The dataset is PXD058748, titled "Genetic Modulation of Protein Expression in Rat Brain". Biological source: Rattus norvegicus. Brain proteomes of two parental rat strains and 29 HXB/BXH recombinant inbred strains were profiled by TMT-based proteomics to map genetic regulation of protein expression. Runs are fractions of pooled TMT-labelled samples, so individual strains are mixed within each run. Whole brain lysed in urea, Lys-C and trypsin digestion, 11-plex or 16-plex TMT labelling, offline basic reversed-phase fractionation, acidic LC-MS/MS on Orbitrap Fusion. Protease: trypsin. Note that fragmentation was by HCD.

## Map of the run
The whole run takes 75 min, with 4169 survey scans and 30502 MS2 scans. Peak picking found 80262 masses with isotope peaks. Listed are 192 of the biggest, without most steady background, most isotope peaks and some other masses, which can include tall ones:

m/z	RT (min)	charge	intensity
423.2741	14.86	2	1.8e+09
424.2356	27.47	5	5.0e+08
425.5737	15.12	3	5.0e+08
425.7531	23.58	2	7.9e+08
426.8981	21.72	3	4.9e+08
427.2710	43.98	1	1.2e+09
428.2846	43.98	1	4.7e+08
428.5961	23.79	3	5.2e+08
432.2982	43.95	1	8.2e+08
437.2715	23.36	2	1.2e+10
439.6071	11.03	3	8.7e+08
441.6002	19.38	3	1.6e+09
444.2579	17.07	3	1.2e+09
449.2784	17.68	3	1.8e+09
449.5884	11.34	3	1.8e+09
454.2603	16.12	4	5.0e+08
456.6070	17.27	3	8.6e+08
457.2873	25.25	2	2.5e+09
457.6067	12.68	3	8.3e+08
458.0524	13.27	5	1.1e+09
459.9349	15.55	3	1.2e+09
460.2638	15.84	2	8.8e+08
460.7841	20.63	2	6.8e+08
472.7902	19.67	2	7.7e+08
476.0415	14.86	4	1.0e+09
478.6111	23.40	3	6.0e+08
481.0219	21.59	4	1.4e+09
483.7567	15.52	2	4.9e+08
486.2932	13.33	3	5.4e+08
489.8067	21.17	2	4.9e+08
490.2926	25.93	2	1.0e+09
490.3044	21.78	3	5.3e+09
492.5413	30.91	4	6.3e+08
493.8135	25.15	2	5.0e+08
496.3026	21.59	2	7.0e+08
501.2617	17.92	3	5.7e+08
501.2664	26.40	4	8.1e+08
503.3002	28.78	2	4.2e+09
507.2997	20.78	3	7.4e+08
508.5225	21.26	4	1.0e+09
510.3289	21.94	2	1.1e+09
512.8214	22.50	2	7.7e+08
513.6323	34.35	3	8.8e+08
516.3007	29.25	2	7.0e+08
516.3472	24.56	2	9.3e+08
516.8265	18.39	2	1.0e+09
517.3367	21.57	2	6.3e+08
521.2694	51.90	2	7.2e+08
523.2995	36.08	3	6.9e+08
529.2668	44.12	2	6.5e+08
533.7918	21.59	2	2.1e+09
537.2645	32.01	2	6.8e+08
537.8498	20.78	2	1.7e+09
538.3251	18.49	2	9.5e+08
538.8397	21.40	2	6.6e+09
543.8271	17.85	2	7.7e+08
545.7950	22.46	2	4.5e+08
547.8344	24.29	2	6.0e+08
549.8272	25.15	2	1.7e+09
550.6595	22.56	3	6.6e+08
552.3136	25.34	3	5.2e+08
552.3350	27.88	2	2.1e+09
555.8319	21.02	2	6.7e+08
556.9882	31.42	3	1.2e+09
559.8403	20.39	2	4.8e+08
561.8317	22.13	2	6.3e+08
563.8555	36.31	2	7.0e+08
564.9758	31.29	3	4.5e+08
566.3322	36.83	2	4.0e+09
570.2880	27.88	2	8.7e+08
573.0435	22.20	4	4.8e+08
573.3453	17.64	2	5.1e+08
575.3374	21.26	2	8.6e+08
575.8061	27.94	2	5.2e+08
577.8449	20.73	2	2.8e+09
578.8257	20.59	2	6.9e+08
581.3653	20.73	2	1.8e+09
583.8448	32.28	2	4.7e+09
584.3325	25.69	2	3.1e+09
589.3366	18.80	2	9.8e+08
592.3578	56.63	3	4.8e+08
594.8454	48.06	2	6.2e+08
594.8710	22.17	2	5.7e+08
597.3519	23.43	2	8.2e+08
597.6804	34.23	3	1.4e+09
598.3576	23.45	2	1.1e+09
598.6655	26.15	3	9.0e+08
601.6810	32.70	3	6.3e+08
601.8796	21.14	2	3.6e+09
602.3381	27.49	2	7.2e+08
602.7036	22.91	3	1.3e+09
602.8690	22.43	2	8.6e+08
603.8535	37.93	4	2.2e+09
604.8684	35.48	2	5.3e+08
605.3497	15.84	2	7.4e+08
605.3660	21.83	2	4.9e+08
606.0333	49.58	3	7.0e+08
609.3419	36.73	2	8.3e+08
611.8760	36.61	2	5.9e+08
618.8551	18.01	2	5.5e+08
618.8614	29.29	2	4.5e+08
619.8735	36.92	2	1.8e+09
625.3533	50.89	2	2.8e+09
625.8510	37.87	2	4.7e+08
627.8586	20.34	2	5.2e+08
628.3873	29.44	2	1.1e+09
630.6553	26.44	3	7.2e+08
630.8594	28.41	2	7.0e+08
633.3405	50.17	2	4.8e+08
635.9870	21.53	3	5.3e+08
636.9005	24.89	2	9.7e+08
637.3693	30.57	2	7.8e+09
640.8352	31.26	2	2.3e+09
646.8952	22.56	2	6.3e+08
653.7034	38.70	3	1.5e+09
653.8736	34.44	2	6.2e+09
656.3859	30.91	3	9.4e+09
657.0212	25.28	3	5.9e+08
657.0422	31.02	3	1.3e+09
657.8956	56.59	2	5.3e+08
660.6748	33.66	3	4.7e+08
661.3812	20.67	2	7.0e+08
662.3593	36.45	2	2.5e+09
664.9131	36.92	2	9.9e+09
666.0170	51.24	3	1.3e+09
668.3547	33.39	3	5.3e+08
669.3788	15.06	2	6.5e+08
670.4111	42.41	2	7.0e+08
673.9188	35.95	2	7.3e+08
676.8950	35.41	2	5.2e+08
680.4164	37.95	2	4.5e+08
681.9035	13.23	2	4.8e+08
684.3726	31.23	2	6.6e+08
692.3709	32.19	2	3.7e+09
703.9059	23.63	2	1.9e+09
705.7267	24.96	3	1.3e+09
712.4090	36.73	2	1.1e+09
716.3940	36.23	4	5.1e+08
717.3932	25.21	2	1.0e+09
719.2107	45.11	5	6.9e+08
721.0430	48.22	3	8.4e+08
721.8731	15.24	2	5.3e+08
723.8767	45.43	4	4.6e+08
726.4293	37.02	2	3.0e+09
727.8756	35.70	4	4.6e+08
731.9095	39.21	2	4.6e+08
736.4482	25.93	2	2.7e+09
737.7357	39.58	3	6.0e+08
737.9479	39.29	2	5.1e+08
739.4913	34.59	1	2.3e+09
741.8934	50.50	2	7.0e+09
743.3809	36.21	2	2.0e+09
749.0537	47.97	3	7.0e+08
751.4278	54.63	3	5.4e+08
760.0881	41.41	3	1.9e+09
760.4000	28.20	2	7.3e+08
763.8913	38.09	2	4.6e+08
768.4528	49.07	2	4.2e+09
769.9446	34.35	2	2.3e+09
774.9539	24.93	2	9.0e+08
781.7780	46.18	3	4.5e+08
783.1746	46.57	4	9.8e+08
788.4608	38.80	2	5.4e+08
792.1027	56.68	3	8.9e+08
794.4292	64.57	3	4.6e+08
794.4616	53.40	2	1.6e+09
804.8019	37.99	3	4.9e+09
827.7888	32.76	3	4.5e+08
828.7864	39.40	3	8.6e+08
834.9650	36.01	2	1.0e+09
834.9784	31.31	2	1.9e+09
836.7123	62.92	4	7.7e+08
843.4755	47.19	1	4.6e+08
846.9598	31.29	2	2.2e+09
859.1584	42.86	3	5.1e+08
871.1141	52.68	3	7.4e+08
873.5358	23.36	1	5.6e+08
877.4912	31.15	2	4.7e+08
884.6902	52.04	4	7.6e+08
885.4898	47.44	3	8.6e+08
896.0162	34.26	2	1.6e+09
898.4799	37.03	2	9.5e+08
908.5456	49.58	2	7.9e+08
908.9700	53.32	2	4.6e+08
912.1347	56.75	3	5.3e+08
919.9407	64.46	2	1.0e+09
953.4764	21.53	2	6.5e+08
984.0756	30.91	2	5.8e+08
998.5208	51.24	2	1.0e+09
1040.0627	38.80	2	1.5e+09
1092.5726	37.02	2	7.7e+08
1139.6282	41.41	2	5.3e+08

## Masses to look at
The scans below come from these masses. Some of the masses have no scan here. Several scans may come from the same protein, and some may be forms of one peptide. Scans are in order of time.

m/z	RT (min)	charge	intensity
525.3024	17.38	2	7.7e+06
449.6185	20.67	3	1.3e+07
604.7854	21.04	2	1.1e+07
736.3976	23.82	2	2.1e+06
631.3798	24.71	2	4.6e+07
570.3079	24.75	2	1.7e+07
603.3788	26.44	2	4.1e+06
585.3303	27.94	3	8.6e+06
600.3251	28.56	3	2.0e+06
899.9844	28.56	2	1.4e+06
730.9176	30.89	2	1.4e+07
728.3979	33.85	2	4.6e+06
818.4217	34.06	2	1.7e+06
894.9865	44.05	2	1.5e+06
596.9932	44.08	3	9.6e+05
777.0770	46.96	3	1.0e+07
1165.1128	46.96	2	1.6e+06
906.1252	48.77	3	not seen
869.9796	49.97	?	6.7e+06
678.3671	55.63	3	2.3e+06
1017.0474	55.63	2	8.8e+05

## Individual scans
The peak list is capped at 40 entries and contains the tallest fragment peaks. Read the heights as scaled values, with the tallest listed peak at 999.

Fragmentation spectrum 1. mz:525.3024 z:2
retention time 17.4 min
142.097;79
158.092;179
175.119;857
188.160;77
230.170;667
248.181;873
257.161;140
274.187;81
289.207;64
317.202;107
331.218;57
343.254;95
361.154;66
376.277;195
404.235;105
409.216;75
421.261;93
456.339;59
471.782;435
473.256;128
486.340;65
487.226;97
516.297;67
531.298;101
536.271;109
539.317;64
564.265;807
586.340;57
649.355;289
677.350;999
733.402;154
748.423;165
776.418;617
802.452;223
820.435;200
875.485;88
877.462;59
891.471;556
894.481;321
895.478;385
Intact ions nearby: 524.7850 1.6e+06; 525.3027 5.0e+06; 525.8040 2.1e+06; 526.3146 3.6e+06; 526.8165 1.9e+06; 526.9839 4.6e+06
Peak identities: 158.092 y1-NH3, 175.119 y1, 230.170 intact tag, 257.161 y2-NH3, 274.187 y2, 289.207 a1, 317.202 b1, 361.154 internal-SC(+57.02)L, 404.235 b2, 486.340 y4, 516.297 parent-H2O++, 536.271 a3, 564.265 b3, 649.355 a4, 677.350 b4, 733.402 y6, 748.423 a5, 776.418 b5, 875.485 b6
Call: (+229.16)-SSC(+57.02)LVVR (99%)

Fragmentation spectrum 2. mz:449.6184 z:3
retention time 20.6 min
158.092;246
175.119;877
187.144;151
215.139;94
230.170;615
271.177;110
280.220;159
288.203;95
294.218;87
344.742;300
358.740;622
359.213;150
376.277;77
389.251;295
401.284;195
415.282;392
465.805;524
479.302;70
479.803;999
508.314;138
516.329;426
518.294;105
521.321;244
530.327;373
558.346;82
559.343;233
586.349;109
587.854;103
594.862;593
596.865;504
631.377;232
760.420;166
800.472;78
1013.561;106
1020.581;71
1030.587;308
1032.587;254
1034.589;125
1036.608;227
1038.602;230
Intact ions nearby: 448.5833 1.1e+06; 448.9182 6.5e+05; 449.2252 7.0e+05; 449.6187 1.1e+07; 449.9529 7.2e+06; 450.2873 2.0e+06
Peak identities: 158.092 y1-NH3, 175.119 y1, 187.144 internal-TL-CO, 215.139 internal-TL, 230.170 intact tag, 271.177 y2-NH3, 288.203 y2, 294.218 b1++, 358.740 b2++, 389.251 y3, 415.282 b3++, 479.803 b4++, 518.294 y4, 521.321 b5-H2O++, 530.327 b5++, 631.377 y5, 760.420 y6
Call: (+229.16)-K(+229.16)ELETLR (99%)

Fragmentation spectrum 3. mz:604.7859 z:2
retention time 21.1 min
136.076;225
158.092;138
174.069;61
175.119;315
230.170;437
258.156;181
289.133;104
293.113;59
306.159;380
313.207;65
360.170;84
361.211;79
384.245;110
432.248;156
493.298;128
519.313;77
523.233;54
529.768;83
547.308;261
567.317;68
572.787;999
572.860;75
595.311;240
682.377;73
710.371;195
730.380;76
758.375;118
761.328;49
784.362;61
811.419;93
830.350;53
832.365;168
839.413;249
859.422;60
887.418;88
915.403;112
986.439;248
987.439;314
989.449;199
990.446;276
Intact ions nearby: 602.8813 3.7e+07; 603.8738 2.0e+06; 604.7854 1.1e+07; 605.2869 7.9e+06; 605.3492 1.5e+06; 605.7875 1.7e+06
Peak identities: 136.076 imm Y, 158.092 y1-NH3, 175.119 y1, 230.170 intact tag, 258.156 y2-CH4SO, 361.211 b1, 432.248 b2, 567.317 a3, 572.787 parent-CH4SO++, 595.311 b3, 730.380 a4, 758.375 b4, 784.362 y6-CH4SO, 830.350 y6-H2O, 859.422 a5, 887.418 b5
Call: (+229.16)-MAYYEM(+15.99)R (98%)

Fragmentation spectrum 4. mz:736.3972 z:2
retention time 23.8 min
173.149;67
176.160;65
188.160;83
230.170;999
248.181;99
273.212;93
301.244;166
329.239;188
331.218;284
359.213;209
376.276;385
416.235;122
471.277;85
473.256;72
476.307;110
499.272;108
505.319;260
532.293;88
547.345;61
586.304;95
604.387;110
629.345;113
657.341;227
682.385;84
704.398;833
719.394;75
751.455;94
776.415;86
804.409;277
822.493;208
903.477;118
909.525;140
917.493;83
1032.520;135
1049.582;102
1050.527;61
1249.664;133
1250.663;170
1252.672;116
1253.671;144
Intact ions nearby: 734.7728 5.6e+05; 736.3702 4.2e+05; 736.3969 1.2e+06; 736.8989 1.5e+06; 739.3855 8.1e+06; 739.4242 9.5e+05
Peak identities: 230.170 intact tag, 331.218 a1, 359.213 b1, 376.276 y1, 416.235 b2, 499.272 b3-CH4SO, 505.319 y2, 586.304 b4-CH4SO, 604.387 y3, 657.341 b5-CH4SO, 704.398 parent-CH4SO++, 751.455 y4, 804.409 b6-CH4SO, 822.493 y5, 903.477 b7-CH4SO, 909.525 y6, 1032.520 b8-CH4SO, 1049.582 y8-CH4SO
Call: (+229.16)-EGM(+15.99)SAFVEK(+229.16) (99%)

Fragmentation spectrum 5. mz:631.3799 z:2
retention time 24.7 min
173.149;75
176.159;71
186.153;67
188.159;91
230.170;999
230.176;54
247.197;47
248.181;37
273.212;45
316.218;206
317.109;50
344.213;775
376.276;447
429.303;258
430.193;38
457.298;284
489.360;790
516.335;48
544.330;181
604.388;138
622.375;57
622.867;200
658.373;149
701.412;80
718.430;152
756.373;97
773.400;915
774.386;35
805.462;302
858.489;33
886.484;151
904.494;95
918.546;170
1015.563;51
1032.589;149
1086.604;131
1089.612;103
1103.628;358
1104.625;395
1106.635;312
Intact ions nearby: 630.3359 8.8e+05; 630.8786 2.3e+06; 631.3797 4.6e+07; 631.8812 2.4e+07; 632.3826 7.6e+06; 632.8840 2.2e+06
Peak identities: 230.170 intact tag, 316.218 a1, 317.109 internal-SND, 344.213 b1, 376.276 y1, 429.303 a2, 430.193 internal-LSND, 457.298 b2, 489.360 y2, 516.335 a3, 544.330 b3, 604.388 y3, 622.375 parent-H2O++, 622.867 parent-NH3++, 658.373 b4, 718.430 y4, 756.373 b5-NH3, 773.400 b5, 805.462 y5, 858.489 a6, 886.484 b6, 918.546 y6
Call: (+229.16)-NLSNDLK(+229.16) (99%)

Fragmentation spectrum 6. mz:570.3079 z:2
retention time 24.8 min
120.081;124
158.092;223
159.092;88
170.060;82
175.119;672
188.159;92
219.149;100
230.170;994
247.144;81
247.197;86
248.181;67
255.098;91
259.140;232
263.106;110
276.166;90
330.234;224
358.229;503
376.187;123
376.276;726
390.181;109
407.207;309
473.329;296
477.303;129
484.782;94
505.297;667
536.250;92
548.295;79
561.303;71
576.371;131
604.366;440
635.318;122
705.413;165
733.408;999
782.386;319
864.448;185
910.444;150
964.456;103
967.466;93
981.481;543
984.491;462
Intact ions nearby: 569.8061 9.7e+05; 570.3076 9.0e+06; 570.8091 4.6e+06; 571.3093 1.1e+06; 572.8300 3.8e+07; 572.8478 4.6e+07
Peak identities: 120.081 imm F, 158.092 y1-NH3, 175.119 y1, 219.149 internal-FV-CO, 230.170 intact tag, 247.144 internal-FV, 259.140 y2-NH3, 276.166 y2, 330.234 a1, 358.229 b1, 376.187 internal-FVE, 390.181 y3-NH3, 407.207 y3, 477.303 a2, 505.297 b2, 536.250 y4, 561.303 parent-H2O++, 576.371 a3, 604.366 b3, 635.318 y5, 705.413 a4, 733.408 b4, 782.386 y6, 864.448 b5
Call: (+229.16)-QFVEMTR (99%)

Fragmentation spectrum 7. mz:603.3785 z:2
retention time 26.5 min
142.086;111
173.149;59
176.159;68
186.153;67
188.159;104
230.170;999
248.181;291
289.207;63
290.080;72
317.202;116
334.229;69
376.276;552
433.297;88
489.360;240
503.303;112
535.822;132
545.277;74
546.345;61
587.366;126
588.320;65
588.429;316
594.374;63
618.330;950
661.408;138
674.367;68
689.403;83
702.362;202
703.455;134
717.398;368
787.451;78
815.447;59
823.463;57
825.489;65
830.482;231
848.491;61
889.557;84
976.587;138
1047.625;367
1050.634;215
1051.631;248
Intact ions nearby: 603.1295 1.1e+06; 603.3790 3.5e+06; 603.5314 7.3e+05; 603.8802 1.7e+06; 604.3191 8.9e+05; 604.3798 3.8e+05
Peak identities: 230.170 intact tag, 289.207 a1, 317.202 b1, 376.276 y1, 489.360 y2, 503.303 b3, 588.429 y3, 594.374 parent-H2O++, 618.330 b4, 689.403 a5, 703.455 y4, 717.398 b5, 830.482 b6, 889.557 y6
Call: (+229.16)-SVSDVLK(+229.16) (95%)

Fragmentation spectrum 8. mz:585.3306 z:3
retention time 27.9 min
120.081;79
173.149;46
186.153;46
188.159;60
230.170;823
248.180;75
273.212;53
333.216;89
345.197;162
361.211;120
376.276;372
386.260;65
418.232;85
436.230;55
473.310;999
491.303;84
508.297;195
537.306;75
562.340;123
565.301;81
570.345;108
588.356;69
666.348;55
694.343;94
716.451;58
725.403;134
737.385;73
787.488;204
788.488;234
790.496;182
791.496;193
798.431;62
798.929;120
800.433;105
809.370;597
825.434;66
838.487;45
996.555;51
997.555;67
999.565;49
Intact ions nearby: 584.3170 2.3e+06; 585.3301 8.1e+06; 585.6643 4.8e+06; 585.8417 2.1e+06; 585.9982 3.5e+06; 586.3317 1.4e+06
Peak identities: 120.081 imm F, 230.170 intact tag, 333.216 a1, 361.211 b1, 376.276 y1, 418.232 b2, 473.310 y4++, 491.303 y2, 537.306 a3, 565.301 b3, 570.345 internal-DPK(+229.16), 666.348 a4, 694.343 b4, 809.370 b5
Call: (+229.16)-MGFEDPK(+229.16)DK(+229.16) (99%)

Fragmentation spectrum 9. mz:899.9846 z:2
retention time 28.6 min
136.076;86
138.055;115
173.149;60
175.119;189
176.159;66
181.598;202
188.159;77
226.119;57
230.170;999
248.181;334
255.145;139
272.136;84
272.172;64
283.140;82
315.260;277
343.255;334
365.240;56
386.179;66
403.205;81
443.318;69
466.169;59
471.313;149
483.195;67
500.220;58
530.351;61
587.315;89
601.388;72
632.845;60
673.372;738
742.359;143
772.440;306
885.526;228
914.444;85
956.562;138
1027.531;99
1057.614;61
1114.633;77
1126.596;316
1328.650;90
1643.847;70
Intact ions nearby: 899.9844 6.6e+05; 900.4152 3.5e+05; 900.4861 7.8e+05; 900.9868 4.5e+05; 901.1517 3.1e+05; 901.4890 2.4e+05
Peak identities: 175.119 y1, 226.119 internal-GPA, 230.170 intact tag, 272.136 y2-NH3, 283.140 internal-PAN, 315.260 a1, 343.255 b1, 386.179 y3-NH3, 403.205 y3, 443.318 a2, 471.313 b2, 500.220 y4-NH3, 530.351 a3, 673.372 b4, 742.359 y7, 772.440 b5, 885.526 b6, 914.444 y9, 956.562 b7, 1027.531 y10, 1057.614 b8, 1114.633 b9, 1126.596 y11, 1328.650 y13
Call: (+229.16)-LQSDVLATGPANNNR (99%)

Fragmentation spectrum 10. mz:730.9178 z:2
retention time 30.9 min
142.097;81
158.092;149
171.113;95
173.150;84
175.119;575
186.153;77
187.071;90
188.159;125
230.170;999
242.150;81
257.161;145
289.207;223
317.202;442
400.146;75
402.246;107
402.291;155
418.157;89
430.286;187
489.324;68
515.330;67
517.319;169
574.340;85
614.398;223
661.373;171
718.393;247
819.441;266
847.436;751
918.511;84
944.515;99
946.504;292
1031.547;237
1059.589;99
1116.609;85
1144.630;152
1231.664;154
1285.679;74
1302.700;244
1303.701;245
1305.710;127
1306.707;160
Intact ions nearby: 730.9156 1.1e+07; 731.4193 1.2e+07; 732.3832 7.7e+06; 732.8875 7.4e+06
Peak identities: 158.092 y1-NH3, 171.113 internal-LG, 175.119 y1, 187.071 internal-GE, 230.170 intact tag, 242.150 internal-LGA, 257.161 y2-NH3, 289.207 a1, 317.202 b1, 402.246 y4, 402.291 a2, 430.286 b2, 489.324 a3, 515.330 y5, 517.319 b3, 574.340 b4, 614.398 y6, 661.373 b5, 718.393 b6, 819.441 a7, 847.436 b7, 918.511 a8, 944.515 y10, 946.504 b8, 1031.547 y11, 1059.589 b9, 1116.609 b10, 1144.630 y12
Call: (+229.16)-SLSGSGEVLGAVR (99%)

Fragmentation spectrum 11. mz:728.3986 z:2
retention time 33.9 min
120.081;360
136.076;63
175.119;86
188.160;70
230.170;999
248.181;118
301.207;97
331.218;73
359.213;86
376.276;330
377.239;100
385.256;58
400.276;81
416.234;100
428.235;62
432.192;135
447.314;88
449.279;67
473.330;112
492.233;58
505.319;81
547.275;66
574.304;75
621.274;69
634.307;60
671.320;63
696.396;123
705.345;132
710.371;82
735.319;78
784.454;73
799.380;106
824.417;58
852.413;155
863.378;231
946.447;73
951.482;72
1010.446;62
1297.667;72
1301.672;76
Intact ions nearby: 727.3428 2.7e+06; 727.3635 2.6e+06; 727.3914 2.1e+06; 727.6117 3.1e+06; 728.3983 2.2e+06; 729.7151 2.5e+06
Against scan 4, the neutral mass is about 16.00 Da lighter. The peaks in common include scan 4's b1, b2, y1 and y2.
Peak identities: 120.081 imm F, 230.170 intact tag, 331.218 a1, 359.213 b1, 376.276 y1, 416.234 b2, 505.319 y2, 547.275 b3, 634.307 b4, 705.345 b5, 824.417 a6, 852.413 b6, 951.482 b7
Call: (+229.16)-EGMSAFVEK(+229.16) (99%)

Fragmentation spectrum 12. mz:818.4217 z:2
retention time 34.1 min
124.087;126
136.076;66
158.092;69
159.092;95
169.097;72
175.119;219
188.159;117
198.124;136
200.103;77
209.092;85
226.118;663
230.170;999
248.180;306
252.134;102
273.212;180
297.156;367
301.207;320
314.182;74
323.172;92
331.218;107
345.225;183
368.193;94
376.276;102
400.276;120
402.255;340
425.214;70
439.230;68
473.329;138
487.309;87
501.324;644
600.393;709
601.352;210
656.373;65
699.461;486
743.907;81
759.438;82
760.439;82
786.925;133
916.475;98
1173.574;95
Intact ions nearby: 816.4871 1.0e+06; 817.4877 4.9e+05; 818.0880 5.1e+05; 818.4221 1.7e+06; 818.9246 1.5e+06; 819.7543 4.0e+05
Peak identities: 158.092 y1-NH3, 159.092 imm W, 175.119 y1, 230.170 intact tag, 273.212 a1, 301.207 b1, 345.225 y3, 400.276 b2, 425.214 y7++, 487.309 b3, 601.352 b4, 656.373 y6-CH4SO, 916.475 b6
Call: (+229.16)-AVSNWEVM(+15.99)EGLR (95%)

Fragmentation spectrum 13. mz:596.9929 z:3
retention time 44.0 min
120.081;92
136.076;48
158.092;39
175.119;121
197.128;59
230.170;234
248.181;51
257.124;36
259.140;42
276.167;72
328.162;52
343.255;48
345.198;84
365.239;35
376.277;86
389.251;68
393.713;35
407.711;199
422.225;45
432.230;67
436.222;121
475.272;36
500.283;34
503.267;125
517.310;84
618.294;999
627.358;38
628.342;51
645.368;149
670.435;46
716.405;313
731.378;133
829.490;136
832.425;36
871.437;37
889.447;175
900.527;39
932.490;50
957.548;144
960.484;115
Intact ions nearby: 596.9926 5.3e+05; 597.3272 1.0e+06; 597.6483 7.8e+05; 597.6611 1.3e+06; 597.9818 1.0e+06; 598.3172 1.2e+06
Peak identities: 158.092 y1-NH3, 175.119 y1, 230.170 intact tag, 257.124 internal-QQ, 259.140 y2-NH3, 276.167 y2, 328.162 internal-AQQ, 345.198 b1, 389.251 y3, 432.230 b2, 475.272 a3, 500.283 y4-NH3, 503.267 b3, 517.310 y4, 618.294 b4, 627.358 y5-H2O, 628.342 y5-NH3, 645.368 y5, 716.405 y6, 731.378 b5, 829.490 y7, 832.425 b6, 871.437 b7-H2O, 889.447 b7, 900.527 y8, 932.490 a8, 957.548 y9, 960.484 b8
Call: (+229.16)-DSADLTGALAQQLTR (99%)

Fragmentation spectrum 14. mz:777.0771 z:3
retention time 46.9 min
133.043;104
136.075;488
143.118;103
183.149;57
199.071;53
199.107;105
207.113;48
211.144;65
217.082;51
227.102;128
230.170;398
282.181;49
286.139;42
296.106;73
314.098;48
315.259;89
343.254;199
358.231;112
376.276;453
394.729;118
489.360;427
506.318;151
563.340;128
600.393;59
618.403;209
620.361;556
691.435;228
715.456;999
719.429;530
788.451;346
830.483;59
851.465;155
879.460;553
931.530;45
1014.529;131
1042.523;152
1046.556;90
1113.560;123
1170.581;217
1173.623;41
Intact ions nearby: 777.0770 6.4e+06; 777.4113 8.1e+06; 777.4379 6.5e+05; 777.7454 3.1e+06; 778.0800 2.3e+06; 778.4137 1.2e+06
Peak identities: 133.043 imm C(cam), 136.075 imm Y, 199.071 internal-DT-H2O, 199.107 internal-PE-CO, 217.082 internal-DT, 227.102 internal-PE, 230.170 intact tag, 286.139 internal-GID, 315.259 a1, 343.254 b1, 358.231 y4++, 376.276 y1, 489.360 y2, 506.318 b2, 563.340 b3, 600.393 y3-H2O, 618.403 y3, 620.361 b4, 691.435 a5, 715.456 y4, 719.429 b5, 830.483 y5, 851.465 a6, 879.460 b6, 931.530 y6, 1014.529 a7, 1042.523 b7, 1046.556 y7, 1113.560 b8, 1170.581 b9
Call: (+229.16)-LYGGVC(+57.02)YAGIDTDPELK(+229.16) (99%)

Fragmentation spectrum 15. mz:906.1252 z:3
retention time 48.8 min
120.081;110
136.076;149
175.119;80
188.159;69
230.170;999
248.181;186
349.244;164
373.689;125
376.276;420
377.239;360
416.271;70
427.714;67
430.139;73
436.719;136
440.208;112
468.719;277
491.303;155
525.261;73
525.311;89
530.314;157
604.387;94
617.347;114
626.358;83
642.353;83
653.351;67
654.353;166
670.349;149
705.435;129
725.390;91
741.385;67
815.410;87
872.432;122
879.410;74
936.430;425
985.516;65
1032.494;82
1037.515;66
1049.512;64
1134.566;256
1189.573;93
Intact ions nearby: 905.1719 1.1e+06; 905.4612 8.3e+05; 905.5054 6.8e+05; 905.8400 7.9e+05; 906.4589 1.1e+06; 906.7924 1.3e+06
Peak identities: 136.076 imm Y, 230.170 intact tag, 376.276 y1, 416.271 b2, 430.139 internal-PGC(+57.02)D, 491.303 y2, 530.314 b3, 604.387 y3, 617.347 b4, 705.435 y4, 815.410 b6-CH4SO, 872.432 b7-CH4SO, 879.410 b6, 936.430 b7, 985.516 b8-CH4SO, 1032.494 b8-NH3, 1037.515 y7, 1049.512 b8, 1134.566 y8, 1189.573 b10-H2O
Call: (+229.16)-SVNSM(+15.99)DGLASVLYPGC(+57.02)DTLDK(+229.16) (99%)

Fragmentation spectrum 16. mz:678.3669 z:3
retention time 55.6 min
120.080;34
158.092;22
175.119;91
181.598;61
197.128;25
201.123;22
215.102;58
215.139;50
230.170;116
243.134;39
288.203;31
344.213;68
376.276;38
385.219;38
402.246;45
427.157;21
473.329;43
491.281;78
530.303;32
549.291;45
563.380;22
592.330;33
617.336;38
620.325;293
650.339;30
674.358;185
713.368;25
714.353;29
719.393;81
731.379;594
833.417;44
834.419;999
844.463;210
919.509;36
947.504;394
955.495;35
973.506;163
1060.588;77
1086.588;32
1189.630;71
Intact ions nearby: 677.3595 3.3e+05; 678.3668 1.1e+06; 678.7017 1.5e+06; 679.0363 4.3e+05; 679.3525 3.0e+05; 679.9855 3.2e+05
Peak identities: 120.080 imm F, 158.092 y1-NH3, 175.119 y1, 215.102 internal-VD, 215.139 internal-LE-CO, 230.170 intact tag, 243.134 internal-LE, 288.203 y2, 344.213 b1, 385.219 y3-NH3, 402.246 y3, 491.281 b2, 530.303 y4, 592.330 a3, 617.336 y5, 620.325 b3, 674.358 y6, 713.368 y7-H2O, 714.353 y7-NH3, 719.393 b4, 731.379 y7, 834.419 b5, 844.463 y8, 919.509 a6, 947.504 b6, 955.495 y9-H2O, 973.506 y9, 1060.588 b7, 1086.588 y10, 1189.630 b8
Call: (+229.16)-NFEVDLLEIGGSQNLR (99%)

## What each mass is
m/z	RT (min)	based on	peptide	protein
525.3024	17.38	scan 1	(+229.16)-SSC(+57.02)LVVR	Bltp3a
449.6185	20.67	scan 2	(+229.16)-K(+229.16)ELETLR	Fmnl1
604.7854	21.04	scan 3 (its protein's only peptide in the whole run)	(+229.16)-MAYYEM(+15.99)R	Cmas (rests on one peptide)
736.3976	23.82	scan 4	(+229.16)-EGM(+15.99)SAFVEK(+229.16)	Echs1
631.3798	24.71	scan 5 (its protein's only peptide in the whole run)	(+229.16)-NLSNDLK(+229.16)	Cryz (rests on one peptide)
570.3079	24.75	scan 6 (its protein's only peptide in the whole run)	(+229.16)-QFVEMTR	Arcn1 (rests on one peptide)
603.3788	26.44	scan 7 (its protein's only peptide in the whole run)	(+229.16)-SVSDVLK(+229.16)	Dgka (rests on one peptide)
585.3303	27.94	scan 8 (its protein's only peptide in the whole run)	(+229.16)-MGFEDPK(+229.16)DK(+229.16)	Adcy5 (rests on one peptide)
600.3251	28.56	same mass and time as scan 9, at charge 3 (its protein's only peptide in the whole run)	(+229.16)-LQSDVLATGPANNNR	Dennd5b (rests on one peptide)
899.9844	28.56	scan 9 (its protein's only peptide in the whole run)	(+229.16)-LQSDVLATGPANNNR	Dennd5b (rests on one peptide)
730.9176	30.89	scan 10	(+229.16)-SLSGSGEVLGAVR	Bltp3a
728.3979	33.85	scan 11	(+229.16)-EGMSAFVEK(+229.16)	Echs1
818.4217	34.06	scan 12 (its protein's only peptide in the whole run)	(+229.16)-AVSNWEVM(+15.99)EGLR	Akap17a (rests on one peptide)
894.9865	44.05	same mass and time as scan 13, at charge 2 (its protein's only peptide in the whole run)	(+229.16)-DSADLTGALAQQLTR	Ankrd16 (rests on one peptide)
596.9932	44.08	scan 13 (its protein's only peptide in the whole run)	(+229.16)-DSADLTGALAQQLTR	Ankrd16 (rests on one peptide)
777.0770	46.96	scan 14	(+229.16)-LYGGVC(+57.02)YAGIDTDPELK(+229.16)	Cpeb3
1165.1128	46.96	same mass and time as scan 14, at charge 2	(+229.16)-LYGGVC(+57.02)YAGIDTDPELK(+229.16)	Cpeb3
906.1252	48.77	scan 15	(+229.16)-SVNSM(+15.99)DGLASVLYPGC(+57.02)DTLDK(+229.16)	Acsl3
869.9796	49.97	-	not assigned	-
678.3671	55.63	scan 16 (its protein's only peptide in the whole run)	(+229.16)-NFEVDLLEIGGSQNLR	Arl10 (rests on one peptide)
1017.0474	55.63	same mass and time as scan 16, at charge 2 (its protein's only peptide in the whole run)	(+229.16)-NFEVDLLEIGGSQNLR	Arl10 (rests on one peptide)

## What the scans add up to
- Scans 1 and 10: 2 peptides of Bridge-like lipid transfer protein family member 3A (Bltp3a, A0A8I5ZTR4). These scans cover residues 461-467 and 781-793 of its 1447 residues.